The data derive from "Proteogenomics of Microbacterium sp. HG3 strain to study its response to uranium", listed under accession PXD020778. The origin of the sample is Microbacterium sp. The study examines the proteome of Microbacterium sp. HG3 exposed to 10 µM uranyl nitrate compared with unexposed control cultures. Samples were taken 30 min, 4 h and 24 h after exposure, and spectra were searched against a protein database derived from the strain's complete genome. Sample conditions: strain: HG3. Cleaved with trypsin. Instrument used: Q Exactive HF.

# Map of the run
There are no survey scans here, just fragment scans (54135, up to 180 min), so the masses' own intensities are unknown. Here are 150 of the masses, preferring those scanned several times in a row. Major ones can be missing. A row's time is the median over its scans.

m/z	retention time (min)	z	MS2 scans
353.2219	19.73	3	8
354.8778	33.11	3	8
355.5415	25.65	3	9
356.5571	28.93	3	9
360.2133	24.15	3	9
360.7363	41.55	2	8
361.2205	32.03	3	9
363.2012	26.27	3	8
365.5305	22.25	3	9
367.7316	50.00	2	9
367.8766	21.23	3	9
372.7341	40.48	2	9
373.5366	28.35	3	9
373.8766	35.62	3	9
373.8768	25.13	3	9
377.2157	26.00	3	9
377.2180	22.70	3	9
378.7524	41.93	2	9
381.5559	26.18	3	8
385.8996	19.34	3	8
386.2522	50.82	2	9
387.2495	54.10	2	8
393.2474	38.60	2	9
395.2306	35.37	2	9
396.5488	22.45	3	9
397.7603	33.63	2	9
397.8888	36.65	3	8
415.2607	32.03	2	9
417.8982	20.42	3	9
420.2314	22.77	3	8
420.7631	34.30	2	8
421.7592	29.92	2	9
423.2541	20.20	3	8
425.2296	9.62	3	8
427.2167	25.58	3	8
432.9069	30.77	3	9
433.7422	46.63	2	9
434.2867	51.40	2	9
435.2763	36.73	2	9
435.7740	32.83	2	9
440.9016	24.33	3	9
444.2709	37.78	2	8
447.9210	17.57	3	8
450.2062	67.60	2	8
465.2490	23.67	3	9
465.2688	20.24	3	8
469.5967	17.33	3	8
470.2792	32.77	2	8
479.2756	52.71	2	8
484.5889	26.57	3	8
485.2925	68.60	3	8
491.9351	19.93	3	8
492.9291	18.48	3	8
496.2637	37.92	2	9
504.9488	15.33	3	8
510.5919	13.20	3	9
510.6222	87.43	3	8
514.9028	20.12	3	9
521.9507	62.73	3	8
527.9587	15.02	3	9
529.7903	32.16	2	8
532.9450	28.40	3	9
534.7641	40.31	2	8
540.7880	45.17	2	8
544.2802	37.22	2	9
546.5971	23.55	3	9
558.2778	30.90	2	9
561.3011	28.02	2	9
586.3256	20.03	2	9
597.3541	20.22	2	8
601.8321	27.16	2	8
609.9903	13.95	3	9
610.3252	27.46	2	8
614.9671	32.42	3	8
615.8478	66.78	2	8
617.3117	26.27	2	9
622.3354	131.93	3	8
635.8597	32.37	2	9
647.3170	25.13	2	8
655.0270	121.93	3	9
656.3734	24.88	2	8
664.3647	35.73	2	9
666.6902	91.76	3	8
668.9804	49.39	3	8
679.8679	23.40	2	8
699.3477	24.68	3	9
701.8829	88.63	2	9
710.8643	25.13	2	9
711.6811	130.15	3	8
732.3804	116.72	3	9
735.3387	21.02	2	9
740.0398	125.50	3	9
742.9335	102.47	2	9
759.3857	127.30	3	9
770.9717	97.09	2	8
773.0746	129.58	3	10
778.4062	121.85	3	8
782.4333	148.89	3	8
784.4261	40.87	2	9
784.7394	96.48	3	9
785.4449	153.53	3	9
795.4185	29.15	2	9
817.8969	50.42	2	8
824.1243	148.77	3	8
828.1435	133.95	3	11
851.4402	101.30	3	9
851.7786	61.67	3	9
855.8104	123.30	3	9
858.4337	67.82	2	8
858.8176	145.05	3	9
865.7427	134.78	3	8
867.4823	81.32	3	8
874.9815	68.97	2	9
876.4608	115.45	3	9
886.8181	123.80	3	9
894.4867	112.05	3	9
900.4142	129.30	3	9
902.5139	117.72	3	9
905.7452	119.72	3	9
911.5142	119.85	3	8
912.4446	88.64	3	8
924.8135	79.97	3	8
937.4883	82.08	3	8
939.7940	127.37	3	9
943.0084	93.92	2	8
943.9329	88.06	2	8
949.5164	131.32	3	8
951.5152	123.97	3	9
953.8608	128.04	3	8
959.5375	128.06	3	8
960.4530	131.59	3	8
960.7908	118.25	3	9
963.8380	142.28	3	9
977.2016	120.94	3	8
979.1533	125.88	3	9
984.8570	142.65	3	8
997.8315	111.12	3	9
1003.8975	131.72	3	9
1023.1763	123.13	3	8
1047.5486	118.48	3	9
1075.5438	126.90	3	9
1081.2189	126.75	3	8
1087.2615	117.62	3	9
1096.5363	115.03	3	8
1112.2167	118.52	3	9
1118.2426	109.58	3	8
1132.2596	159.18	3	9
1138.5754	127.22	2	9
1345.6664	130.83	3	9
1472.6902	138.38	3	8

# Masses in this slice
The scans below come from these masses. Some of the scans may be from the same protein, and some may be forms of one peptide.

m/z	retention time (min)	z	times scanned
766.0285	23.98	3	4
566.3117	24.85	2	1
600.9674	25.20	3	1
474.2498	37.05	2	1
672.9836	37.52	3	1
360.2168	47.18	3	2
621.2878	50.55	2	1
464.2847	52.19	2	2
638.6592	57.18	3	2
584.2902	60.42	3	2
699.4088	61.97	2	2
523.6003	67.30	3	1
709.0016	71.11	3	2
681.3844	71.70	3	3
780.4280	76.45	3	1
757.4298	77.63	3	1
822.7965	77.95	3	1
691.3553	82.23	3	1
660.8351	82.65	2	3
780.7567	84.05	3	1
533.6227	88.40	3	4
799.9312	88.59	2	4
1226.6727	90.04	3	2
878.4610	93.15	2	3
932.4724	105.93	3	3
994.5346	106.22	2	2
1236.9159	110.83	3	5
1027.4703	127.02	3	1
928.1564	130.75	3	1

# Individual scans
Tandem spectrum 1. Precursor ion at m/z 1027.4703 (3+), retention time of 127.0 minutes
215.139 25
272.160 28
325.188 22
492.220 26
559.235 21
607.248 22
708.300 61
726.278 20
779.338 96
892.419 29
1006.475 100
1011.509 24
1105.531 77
Interpreted peaks:
215.139 → b2
272.160 → internal-TAV
492.220 → y4
559.235 → b5
607.248 → y5
708.300 → y6
779.338 → y7
892.419 → y8
1006.475 → y9
1105.531 → y10
Top candidate: TIDNDLQATDYSFGFDTAVNIATDAMDR
Certainty: 0.90
Protein: 6-phosphofructokinase (NMQ05_10515, A0ACD4B289, Microbacterium maritypicum)

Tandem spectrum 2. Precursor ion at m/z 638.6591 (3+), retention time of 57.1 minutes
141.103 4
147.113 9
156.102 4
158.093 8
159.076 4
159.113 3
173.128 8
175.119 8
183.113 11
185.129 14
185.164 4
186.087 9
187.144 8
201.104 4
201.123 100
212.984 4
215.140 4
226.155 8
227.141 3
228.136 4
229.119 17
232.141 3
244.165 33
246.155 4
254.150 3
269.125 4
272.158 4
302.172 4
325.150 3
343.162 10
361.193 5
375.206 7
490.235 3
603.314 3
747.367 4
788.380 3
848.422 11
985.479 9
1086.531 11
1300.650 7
Interpreted peaks:
147.113 → y1
158.093 → internal-NA-CO
159.076 → internal-TG
186.087 → internal-NA
187.144 → internal-TL-CO
201.123 → a2
215.140 → internal-TL
226.155 → y2-H2O
227.141 → y2-NH3
228.136 → internal-LN
229.119 → b2
244.165 → y2
302.172 → internal-TVT
325.150 → b3-H2O
343.162 → b3
375.206 → y3
490.235 → y4
747.367 → y7
848.422 → y8
985.479 → y9
1086.531 → y10
1300.650 → y12
Top candidate: DLNATVTLTHTGTVDMPK
Certainty: 0.99

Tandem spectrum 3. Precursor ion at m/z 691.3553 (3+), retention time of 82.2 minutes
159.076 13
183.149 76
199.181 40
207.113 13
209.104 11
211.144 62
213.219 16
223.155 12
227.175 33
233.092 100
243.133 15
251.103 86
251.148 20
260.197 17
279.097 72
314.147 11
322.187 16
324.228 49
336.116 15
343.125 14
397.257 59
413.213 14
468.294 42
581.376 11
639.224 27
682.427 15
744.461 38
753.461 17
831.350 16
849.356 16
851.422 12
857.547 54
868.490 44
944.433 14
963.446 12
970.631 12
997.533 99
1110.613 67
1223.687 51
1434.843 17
Interpreted peaks:
159.076 → internal-GT
183.149 → internal-PI-CO
199.181 → internal-IL-CO
209.104 → internal-AH
211.144 → internal-PI
223.155 → internal-HL-CO
227.175 → internal-IL
243.133 → internal-IE
251.103 → a2
251.148 → internal-HL
260.197 → y2
279.097 → b2
322.187 → internal-LAH
324.228 → internal-PIL
336.116 → b3
397.257 → y3
468.294 → y4
581.376 → y5
639.224 → b6
682.427 → y6
753.461 → y7
831.350 → b8-H2O
849.356 → b8
868.490 → y8
944.433 → b9-H2O
997.533 → y9
1110.613 → y10
1223.687 → y11
Top candidate: YDGTSDPILIEDATLAHLK
Certainty: 0.99
Protein: Uncharacterized protein (NMQ05_02785, A0ACD4B7W0, Microbacterium maritypicum)

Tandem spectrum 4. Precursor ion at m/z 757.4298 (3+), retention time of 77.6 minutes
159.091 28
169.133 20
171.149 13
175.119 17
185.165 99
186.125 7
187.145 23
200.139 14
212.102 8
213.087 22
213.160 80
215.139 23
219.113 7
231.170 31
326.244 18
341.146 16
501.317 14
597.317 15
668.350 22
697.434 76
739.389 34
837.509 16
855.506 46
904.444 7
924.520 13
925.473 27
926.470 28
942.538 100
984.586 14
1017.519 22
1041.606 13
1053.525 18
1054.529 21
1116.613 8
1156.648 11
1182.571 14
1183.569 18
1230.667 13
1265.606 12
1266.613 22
Interpreted peaks:
175.119 → y1
185.165 → a2
200.139 → internal-AK
212.102 → internal-PN
213.160 → b2
326.244 → b3
501.317 → y5
697.434 → y7
855.506 → y9
924.520 → y10-H2O
942.538 → y10
984.586 → b9
1041.606 → y11
Top candidate: LVLAKPNTFMNVSGTPVAALAR
Certainty: 0.90
Protein: Peptidyl-tRNA hydrolase (pth, A0A4Y4B3Y8, Microbacterium maritypicum)

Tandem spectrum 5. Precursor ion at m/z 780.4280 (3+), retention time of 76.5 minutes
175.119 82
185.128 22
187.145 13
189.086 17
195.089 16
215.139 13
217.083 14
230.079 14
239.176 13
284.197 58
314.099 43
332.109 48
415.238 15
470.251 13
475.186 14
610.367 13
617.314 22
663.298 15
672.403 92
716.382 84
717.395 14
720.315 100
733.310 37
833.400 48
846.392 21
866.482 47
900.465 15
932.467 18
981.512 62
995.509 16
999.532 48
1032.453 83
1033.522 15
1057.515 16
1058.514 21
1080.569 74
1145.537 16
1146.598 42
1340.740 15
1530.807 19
Interpreted peaks:
175.119 → y1
195.089 → internal-GH
617.314 → b6
672.403 → y6
716.382 → b7
866.482 → y8
900.465 → b9
981.512 → y9
999.532 → b10
1080.569 → y10
1146.598 → b11
1340.740 → y12
1530.807 → b15
Top candidate: RNGAFAVPSVFIVDGHPLSSLR
Certainty: 0.99

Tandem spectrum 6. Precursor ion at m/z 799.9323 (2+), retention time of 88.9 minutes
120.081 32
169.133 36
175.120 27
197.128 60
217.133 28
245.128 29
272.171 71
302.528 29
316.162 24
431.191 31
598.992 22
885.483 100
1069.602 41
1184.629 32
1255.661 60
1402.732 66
Interpreted peaks:
120.081 → imm(F)
169.133 → a2
175.120 → y1
197.128 → b2
217.133 → internal-PF-CO
245.128 → internal-PF
272.171 → y2
431.191 → internal-PFAD
885.483 → y8
1069.602 → y10
1184.629 → y11
1255.661 → y12
1402.732 → y13
Top candidate: VPFADALGELNTVPR
Certainty: 0.99
Protein: 6-phosphofructokinase (NMQ05_10515, A0ACD4B289, Microbacterium maritypicum)

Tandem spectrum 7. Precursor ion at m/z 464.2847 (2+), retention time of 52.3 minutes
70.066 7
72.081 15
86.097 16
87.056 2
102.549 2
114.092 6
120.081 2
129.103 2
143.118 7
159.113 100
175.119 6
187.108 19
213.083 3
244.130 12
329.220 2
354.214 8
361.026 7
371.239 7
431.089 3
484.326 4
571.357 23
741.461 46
Interpreted peaks:
70.066 → imm(P)
72.081 → imm(V)
86.097 → imm(L/I)
159.113 → a2
175.119 → y1
187.108 → b2
244.130 → b3
354.214 → y3-NH3
371.239 → y3
484.326 → y4
571.357 → y5
741.461 → y7
Top candidate: SVGLSLPVR
Certainty: 0.99

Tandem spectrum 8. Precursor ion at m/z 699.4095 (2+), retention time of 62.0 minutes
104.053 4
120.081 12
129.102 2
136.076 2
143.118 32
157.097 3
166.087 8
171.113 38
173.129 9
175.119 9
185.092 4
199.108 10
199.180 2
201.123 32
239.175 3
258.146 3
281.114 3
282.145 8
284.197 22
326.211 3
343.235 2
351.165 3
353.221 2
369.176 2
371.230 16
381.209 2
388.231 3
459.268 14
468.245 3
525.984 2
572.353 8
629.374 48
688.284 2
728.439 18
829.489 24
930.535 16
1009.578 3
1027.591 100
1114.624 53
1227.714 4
Interpreted peaks:
129.102 → internal-VG-CO
143.118 → a2
157.097 → internal-VG
171.113 → b2
173.129 → internal-IS-CO
175.119 → y1
185.092 → internal-SP
199.108 → internal-PT
201.123 → internal-IS
258.146 → internal-TVG
284.197 → b3
343.235 → a4
353.221 → b4-H2O
371.230 → b4
388.231 → y4
459.268 → y5
572.353 → y6
629.374 → y7
728.439 → y8
829.489 → y9
930.535 → y10
1009.578 → y11-H2O
1027.591 → y11
1114.624 → y12
1227.714 → y13
Top candidate: GIISPTTVGIAAAAR
Certainty: 0.99

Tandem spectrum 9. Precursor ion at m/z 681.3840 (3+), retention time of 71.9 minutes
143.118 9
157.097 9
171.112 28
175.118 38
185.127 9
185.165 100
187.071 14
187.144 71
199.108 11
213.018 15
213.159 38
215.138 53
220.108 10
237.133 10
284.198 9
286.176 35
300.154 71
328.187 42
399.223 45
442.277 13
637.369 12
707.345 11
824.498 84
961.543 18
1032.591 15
Interpreted peaks:
143.118 → internal-VA-CO
171.112 → internal-VA
175.118 → y1
185.127 → internal-AL
185.165 → a2
187.071 → internal-DA
199.108 → internal-PT
213.159 → b2
284.198 → internal-ALV
286.176 → internal-TAI
300.154 → internal-IDA
328.187 → b3
399.223 → b4
442.277 → y4
824.498 → y8
1032.591 → y10
Top candidate: VIDALVAQAEAHPTAILPGR
Certainty: 0.90

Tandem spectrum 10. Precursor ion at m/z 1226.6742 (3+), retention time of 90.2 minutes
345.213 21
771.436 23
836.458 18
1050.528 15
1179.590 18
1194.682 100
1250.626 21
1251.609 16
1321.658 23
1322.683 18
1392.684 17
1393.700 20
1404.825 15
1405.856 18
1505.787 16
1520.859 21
Interpreted peaks:
345.213 → y3
771.436 → b7
836.458 → y7
1179.590 → y10
1194.682 → b12
1250.626 → y11
1321.658 → y12
1392.684 → y13
1404.825 → b14
1505.787 → y14
Top candidate: TVDVTVRPAVGVPLDKGPIQQLAAAEVDSYQLTPK isolated at M+2
Certainty: 0.85

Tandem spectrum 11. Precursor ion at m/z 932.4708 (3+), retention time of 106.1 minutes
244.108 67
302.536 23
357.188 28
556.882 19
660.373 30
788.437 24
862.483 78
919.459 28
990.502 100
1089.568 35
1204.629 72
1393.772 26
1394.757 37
Interpreted peaks:
244.108 → internal-WG
660.373 → y6
788.437 → y7
862.483 → b9
919.459 → y8
990.502 → y9
1089.568 → y10
1204.629 → b13
Top candidate: LGLHAADAIVDGAWGQMVAMQGTDIVR
Certainty: 0.90
Protein: 6-phosphofructokinase (NMQ05_10515, A0ACD4B289, Microbacterium maritypicum)

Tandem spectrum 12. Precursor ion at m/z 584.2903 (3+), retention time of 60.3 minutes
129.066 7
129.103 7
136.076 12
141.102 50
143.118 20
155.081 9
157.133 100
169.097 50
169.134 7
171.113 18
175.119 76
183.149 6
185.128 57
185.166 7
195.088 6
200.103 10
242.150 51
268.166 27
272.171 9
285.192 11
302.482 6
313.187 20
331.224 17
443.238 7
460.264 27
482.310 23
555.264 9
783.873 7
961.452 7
Interpreted peaks:
129.066 → internal-AG
157.133 → a2
175.119 → y1
185.128 → b2
200.103 → internal-AGA
242.150 → b3
285.192 → a4
313.187 → b4
331.224 → y2
443.238 → y3-NH3
460.264 → y3
555.264 → y10++
783.873 → y15++
961.452 → y9-NH3
Top candidate: LAGALTDMGAAFGDERR
Certainty: 0.90

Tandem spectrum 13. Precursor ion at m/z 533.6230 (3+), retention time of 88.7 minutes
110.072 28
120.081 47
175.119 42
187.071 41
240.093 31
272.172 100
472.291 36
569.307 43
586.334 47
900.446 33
Interpreted peaks:
120.081 → imm(F)
175.119 → y1
187.071 → internal-AD
272.172 → y2
472.291 → y4
569.307 → y5-NH3
586.334 → y5
900.446 → b9
Top candidate: VPFADALGELNTVPR
Certainty: 0.90
Protein: 6-phosphofructokinase (NMQ05_10515, A0ACD4B289, Microbacterium maritypicum)

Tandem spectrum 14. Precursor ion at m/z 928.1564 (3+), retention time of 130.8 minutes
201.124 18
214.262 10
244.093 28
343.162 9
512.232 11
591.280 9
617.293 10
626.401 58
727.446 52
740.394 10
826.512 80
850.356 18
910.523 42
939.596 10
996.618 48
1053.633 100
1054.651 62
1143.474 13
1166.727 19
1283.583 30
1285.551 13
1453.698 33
Interpreted peaks:
201.124 → a2
626.401 → y5
727.446 → y6
826.512 → y7
939.596 → y8
996.618 → y9
1053.633 → y10
1166.727 → y11
1283.583 → b12
1453.698 → b14
Top candidate: DISGVNPRDDDVLGYLGGLVTPLLQR
Certainty: 0.90

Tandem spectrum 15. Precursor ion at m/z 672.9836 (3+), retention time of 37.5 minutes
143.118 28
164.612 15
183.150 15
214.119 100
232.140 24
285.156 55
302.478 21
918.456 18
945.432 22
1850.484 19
Interpreted peaks:
214.119 → b2
232.140 → y2
285.156 → b3
945.432 → y7
Top candidate: VNAVGIC(cam)GSDVHYFHEGR
Certainty: 0.60

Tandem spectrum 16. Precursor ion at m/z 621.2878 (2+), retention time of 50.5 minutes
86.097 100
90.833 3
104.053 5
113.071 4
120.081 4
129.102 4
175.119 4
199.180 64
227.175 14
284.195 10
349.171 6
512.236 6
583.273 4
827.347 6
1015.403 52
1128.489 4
Interpreted peaks:
86.097 → imm(L/I)
104.053 → imm(M)
129.102 → y1-H2O
199.180 → a2
227.175 → b2
284.195 → b3
349.171 → y3
512.236 → y4
583.273 → y5
827.347 → y7
1015.403 → y9
1128.489 → y10
Top candidate: LLGMDEAYSDK
Certainty: 0.99
Protein: 6-phosphofructokinase (NMQ05_10515, A0ACD4B289, Microbacterium maritypicum)

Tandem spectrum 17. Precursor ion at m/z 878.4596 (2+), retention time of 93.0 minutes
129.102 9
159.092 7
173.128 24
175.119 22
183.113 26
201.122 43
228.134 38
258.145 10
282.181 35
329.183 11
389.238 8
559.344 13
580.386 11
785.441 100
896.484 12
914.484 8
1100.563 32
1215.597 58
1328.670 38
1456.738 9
Interpreted peaks:
129.102 → y1-H2O
159.092 → imm(W)
173.128 → a2
183.113 → b2-H2O
201.122 → b2
228.134 → internal-VQ
258.145 → y2-H2O
282.181 → b3-H2O
329.183 → internal-TVQ
389.238 → y3
559.344 → y5
785.441 → y7
896.484 → y8-H2O
914.484 → y8
1100.563 → y9
1215.597 → y10
1328.670 → y11
1456.738 → y12
Top candidate: VTVQLDWEPEGLLEK
Certainty: 0.99

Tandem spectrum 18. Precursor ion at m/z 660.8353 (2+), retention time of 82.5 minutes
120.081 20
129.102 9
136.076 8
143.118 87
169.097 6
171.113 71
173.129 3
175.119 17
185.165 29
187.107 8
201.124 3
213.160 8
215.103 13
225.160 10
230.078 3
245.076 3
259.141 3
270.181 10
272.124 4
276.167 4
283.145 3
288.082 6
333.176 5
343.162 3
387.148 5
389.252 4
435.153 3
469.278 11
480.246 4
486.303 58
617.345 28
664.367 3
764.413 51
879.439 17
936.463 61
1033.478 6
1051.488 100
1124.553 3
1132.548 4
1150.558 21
Interpreted peaks:
120.081 → imm(F)
143.118 → a2
171.113 → b2
175.119 → y1
185.165 → internal-LV-CO
187.107 → internal-VD-CO
213.160 → internal-LV
215.103 → internal-VD
259.141 → y2-NH3
270.181 → b3
272.124 → internal-VDG
276.167 → y2
288.082 → internal-DGD
387.148 → internal-VDGD
389.252 → y3
435.153 → internal-DGDF
469.278 → y4-NH3
486.303 → y4
617.345 → y5
764.413 → y6
879.439 → y7
936.463 → y8
1033.478 → y9-H2O
1051.488 → y9
1132.548 → y10-H2O
1150.558 → y10
Top candidate: GLVDGDFMPLTR
Certainty: 0.99
Protein: 6-phosphofructokinase (NMQ05_10515, A0ACD4B289, Microbacterium maritypicum)

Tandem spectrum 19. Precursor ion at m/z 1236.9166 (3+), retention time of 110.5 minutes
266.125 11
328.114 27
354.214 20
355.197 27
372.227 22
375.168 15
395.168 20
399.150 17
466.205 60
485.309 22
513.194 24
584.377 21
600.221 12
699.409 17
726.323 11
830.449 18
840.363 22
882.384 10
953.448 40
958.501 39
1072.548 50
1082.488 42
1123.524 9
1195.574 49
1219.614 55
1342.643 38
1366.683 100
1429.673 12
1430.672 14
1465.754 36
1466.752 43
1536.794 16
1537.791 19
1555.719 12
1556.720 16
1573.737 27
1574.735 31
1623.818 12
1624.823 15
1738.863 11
Interpreted peaks:
266.125 → b3
328.114 → internal-PDD
354.214 → y3-H2O
355.197 → y3-NH3
372.227 → y3
375.168 → internal-PYN
395.168 → b4
399.150 → internal-PDDA
466.205 → b5
485.309 → y4
513.194 → internal-PDDAN
584.377 → y5
699.409 → y6
726.323 → b7
830.449 → y7
840.363 → b8
953.448 → b9
958.501 → y9
1072.548 → y10
1082.488 → b10
1195.574 → b11
1219.614 → y11
1342.643 → b12
1366.683 → y12
1429.673 → b13
1430.672 → b13 isotope
1465.754 → y13
1466.752 → y13 isotope
1536.794 → y14
1537.791 → y14 isotope
1555.719 → b15-H2O
1556.720 → b15-H2O isotope
1573.737 → b15
1574.735 → b15 isotope
1623.818 → y15
1624.823 → y15 isotope
Top candidate: AGHEAPYNIELFSGSPDDANSAVFFNGAMDVLQPK
Certainty: 0.99

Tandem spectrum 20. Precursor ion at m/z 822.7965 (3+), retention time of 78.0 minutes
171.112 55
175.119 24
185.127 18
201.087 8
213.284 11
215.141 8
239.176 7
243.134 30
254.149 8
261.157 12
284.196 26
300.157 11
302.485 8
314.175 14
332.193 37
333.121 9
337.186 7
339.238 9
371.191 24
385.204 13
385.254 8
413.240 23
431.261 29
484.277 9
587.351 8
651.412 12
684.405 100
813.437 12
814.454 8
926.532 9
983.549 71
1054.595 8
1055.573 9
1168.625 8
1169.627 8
Interpreted peaks:
175.119 → y1
284.196 → b3
385.254 → y3
413.240 → b4
814.454 → y7
Top candidate: LIGEWLLRDQAIATADSARPLR isolated at M+1
Certainty: 0.60

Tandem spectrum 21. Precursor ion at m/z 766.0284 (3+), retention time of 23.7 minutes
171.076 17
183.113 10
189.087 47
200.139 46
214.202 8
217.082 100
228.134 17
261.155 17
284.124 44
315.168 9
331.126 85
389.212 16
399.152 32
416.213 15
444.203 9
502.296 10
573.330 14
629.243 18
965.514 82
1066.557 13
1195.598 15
Interpreted peaks: none
Top candidate: no peptide assigned

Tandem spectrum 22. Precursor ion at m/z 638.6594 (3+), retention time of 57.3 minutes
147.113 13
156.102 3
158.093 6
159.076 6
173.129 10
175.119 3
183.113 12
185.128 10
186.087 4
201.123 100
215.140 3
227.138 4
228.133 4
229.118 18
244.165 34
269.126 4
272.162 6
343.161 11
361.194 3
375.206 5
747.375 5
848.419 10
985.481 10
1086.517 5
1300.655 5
Same precursor as scan 2 and at about the same time. Recurring here: that scan's y1, y2, y3, y7, y8, y9, y10 and y12.
Interpreted peaks:
147.113 → y1
158.093 → internal-NA-CO
159.076 → internal-TG
186.087 → internal-NA
201.123 → a2
215.140 → internal-TL
227.138 → y2-NH3
228.133 → internal-LN
229.118 → b2
244.165 → y2
272.162 → internal-ATV
343.161 → b3
375.206 → y3
747.375 → y7
848.419 → y8
985.481 → y9
1086.517 → y10
1300.655 → y12
Top candidate: DLNATVTLTHTGTVDMPK
Certainty: 0.99

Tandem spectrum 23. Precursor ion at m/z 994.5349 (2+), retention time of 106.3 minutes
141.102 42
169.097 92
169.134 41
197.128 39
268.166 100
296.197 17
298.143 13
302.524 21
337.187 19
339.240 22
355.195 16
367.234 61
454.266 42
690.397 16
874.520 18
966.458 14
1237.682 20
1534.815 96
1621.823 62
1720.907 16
Interpreted peaks:
141.102 → a2
169.097 → b2
169.134 → internal-PV-CO
197.128 → internal-PV
268.166 → b3
296.197 → internal-PVV
339.240 → a4
355.195 → internal-VSPA
367.234 → b4
454.266 → b5
690.397 → y6
874.520 → y8
1237.682 → y11
1534.815 → y14
1621.823 → y15
1720.907 → y16
Top candidate: APVVSPAEFTDAITVITEK
Certainty: 0.90
Protein: Peptidase (MLI01_13510, A0A4Y4B4A2, Microbacterium maritypicum)

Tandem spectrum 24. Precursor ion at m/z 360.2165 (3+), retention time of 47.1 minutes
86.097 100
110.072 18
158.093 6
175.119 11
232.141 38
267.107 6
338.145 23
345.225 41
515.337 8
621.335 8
Interpreted peaks:
86.097 → imm(L/I)
110.072 → imm(H)
158.093 → y1-NH3
175.119 → y1
232.141 → y2
267.107 → internal-EH
338.145 → b3
345.225 → y3
515.337 → y5
621.335 → b6
Top candidate: AEHLIGLLGR
Certainty: 0.99

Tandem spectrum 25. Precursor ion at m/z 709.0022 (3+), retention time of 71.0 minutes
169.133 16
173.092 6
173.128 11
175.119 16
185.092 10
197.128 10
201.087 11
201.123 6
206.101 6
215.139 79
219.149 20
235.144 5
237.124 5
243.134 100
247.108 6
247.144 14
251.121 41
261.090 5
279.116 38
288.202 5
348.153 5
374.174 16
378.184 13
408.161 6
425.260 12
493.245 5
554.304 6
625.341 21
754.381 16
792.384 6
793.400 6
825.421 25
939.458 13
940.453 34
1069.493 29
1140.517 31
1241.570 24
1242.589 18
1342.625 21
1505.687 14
Interpreted peaks:
173.092 → internal-TA
175.119 → y1
201.087 → internal-AE
215.139 → a2
219.149 → internal-FV-CO
243.134 → b2
247.144 → internal-FV
251.121 → internal-MF-CO
261.090 → internal-EM
279.116 → internal-MF
288.202 → y2
374.174 → b3
378.184 → internal-MFV
408.161 → internal-EMF
425.260 → y3
554.304 → y4
625.341 → y5
754.381 → y6
825.421 → y7
940.453 → y8
1069.493 → y9
1140.517 → y10
1241.570 → y11
1342.625 → y12
1505.687 → y13
Top candidate: LEMFVYTTAEDAEAEHLR
Certainty: 0.99

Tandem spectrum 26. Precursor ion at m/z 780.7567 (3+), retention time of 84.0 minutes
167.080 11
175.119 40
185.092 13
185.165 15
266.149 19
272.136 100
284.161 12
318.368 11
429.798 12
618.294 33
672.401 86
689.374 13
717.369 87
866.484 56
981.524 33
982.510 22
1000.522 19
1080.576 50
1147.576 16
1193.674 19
Compared with scan 5, the neutral mass is about 0.99 Da heavier. Shared peaks include scan 5's y1, y6, y8, y9 and y10. Shifted by that mass: that scan's b6 to 618.294, b7 to 717.369, b10 to 1000.522, b11 to 1147.576.
Interpreted peaks:
167.080 → internal-PS-H2O
175.119 → y1
185.092 → internal-PS
266.149 → internal-VPS-H2O
272.136 → b2
284.161 → internal-VPS
618.294 → b6
672.401 → y6
689.374 → a7
717.369 → b7
866.484 → y8
981.524 → y9
982.510 → b10-H2O
1000.522 → b10
1080.576 → y10
1147.576 → b11
1193.674 → y11
Top candidate: RN(deam)GAFAVPSVFIVDGHPLSSLR
Certainty: 0.85

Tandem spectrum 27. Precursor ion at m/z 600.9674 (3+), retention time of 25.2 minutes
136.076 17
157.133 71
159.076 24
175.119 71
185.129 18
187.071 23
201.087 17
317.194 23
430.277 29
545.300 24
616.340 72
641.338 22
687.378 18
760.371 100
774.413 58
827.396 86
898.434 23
Interpreted peaks:
157.133 → internal-LA-CO
159.076 → internal-SA
175.119 → y1
185.129 → internal-LA
187.071 → internal-GE
201.087 → internal-EA
317.194 → y3
430.277 → y4
545.300 → y5
616.340 → y6
641.338 → b6
687.378 → y7
774.413 → y8
827.396 → b8
898.434 → b9
Top candidate: GRVQEAGEAESAADLAAR
Certainty: 0.99

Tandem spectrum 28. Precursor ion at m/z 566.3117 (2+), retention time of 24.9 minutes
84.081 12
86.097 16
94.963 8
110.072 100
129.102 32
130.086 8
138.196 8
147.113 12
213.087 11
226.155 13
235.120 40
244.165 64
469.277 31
Interpreted peaks:
84.081 → imm(K-NH3)
86.097 → imm(L/I)
110.072 → imm(H)
129.102 → y1-H2O
130.086 → y1-NH3
147.113 → y1
213.087 → internal-PD
226.155 → y2-H2O
235.120 → b2
244.165 → y2
469.277 → y5
Top candidate: HPDVTLPGAPK
Certainty: 0.90
Protein: tRNA (Adenosine(37)-N6)-threonylcarbamoyltransferase complex dimerization subunit type 1 TsaB (tsaB, A0AAJ6APT5, Microbacterium maritypicum)

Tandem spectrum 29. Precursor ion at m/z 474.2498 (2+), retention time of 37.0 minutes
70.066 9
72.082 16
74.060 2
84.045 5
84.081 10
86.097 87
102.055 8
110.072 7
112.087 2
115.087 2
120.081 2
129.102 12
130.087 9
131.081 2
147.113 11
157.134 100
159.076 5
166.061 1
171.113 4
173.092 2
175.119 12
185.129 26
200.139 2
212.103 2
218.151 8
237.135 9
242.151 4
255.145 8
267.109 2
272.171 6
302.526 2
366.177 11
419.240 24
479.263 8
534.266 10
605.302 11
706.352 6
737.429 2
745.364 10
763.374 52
Interpreted peaks:
70.066 → imm(P)
74.060 → imm(T)
86.097 → imm(L/I)
112.087 → imm(R-NH3)
120.081 → imm(F)
131.081 → internal-GT-CO
157.134 → a2
159.076 → internal-GT
171.113 → internal-LG
173.092 → internal-TA
175.119 → y1
185.129 → b2
242.151 → b3
255.145 → y2-NH3
272.171 → y2
419.240 → y3
534.266 → y4
605.302 → y5
706.352 → y6
745.364 → y7-H2O
763.374 → y7
Top candidate: ALGTADFPR
Certainty: 0.99
Protein: Peptidyl-tRNA hydrolase (pth, A0A4Y4B3Y8, Microbacterium maritypicum)

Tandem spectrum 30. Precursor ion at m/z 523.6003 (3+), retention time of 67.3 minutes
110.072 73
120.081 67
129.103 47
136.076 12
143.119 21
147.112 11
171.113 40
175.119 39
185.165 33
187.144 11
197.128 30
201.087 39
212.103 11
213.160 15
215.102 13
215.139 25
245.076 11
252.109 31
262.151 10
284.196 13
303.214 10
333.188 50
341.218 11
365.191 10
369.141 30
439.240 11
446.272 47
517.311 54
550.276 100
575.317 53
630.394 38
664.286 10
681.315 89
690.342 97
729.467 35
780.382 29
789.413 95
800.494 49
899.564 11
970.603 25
Interpreted peaks:
110.072 → imm(H)
143.119 → internal-IG-CO
171.113 → internal-IG
175.119 → y1
215.102 → internal-VD
245.076 → internal-DE
252.109 → b2
262.151 → y2
333.188 → y3
365.191 → b3
446.272 → y4
550.276 → b5
575.317 → y5
664.286 → b6-NH3
681.315 → b6
690.342 → y6
780.382 → b7
789.413 → y7
Top candidate: HNIGQMVVDELASR
Certainty: 0.99
Protein: Peptidyl-tRNA hydrolase (pth, A0A4Y4B3Y8, Microbacterium maritypicum)
Probable co-eluting peptide: EGAEIVAVAVIVDRK (3+), giving y1 147.112, y2 303.214, y4 517.311, y5 630.394, y6 729.467, y7 800.494, y8 899.564, y9 970.603

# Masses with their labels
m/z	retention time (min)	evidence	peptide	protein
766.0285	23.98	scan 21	unlabelled	-
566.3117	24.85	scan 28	HPDVTLPGAPK	tsaB
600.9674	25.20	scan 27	GRVQEAGEAESAADLAAR	-
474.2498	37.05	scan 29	ALGTADFPR	pth
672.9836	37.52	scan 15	VNAVGIC(cam)GSDVHYFHEGR (uncertain)	-
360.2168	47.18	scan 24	AEHLIGLLGR	-
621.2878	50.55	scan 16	LLGMDEAYSDK	6-phosphofructokinase (A0ACD4B289)
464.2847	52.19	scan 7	SVGLSLPVR	-
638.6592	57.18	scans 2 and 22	DLNATVTLTHTGTVDMPK	-
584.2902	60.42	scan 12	LAGALTDMGAAFGDERR	-
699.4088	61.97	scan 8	GIISPTTVGIAAAAR	-
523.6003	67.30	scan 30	HNIGQMVVDELASR	pth
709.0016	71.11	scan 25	LEMFVYTTAEDAEAEHLR	-
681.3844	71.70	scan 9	VIDALVAQAEAHPTAILPGR	-
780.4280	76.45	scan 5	RNGAFAVPSVFIVDGHPLSSLR	-
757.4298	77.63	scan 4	LVLAKPNTFMNVSGTPVAALAR	pth
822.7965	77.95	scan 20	LIGEWLLRDQAIATADSARPLR isolated at M+1 (uncertain)	-
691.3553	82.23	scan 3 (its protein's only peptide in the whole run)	YDGTSDPILIEDATLAHLK	Uncharacterized protein (A0ACD4B7W0) (rests on one peptide)
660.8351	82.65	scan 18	GLVDGDFMPLTR	6-phosphofructokinase (A0ACD4B289)
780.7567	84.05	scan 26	RN(deam)GAFAVPSVFIVDGHPLSSLR	-
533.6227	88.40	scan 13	VPFADALGELNTVPR	6-phosphofructokinase (A0ACD4B289)
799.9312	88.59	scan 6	VPFADALGELNTVPR	6-phosphofructokinase (A0ACD4B289)
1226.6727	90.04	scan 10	TVDVTVRPAVGVPLDKGPIQQLAAAEVDSYQLTPK isolated at M+2	-
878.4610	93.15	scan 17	VTVQLDWEPEGLLEK	-
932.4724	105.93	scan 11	LGLHAADAIVDGAWGQMVAMQGTDIVR	6-phosphofructokinase (A0ACD4B289)
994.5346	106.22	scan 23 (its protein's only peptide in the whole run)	APVVSPAEFTDAITVITEK	Peptidase (A0A4Y4B4A2) (rests on one peptide)
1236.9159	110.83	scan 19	AGHEAPYNIELFSGSPDDANSAVFFNGAMDVLQPK	-
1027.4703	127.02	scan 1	TIDNDLQATDYSFGFDTAVNIATDAMDR	6-phosphofructokinase (A0ACD4B289)
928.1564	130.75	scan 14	DISGVNPRDDDVLGYLGGLVTPLLQR	-

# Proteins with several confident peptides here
- Scans 1, 6, 11, 13, 16 and 18: 5 peptides of 6-phosphofructokinase (NMQ05_10515, A0ACD4B289, Microbacterium maritypicum). These scans cover residues 43-54, 126-153, 226-236 and 290-331 of its 342 residues.
- Scans 4, 29 and 30: 3 peptides of Peptidyl-tRNA hydrolase (pth, A0A4Y4B3Y8, Microbacterium maritypicum). These scans cover residues 22-35, 61-82 and 125-133 of its 193 residues.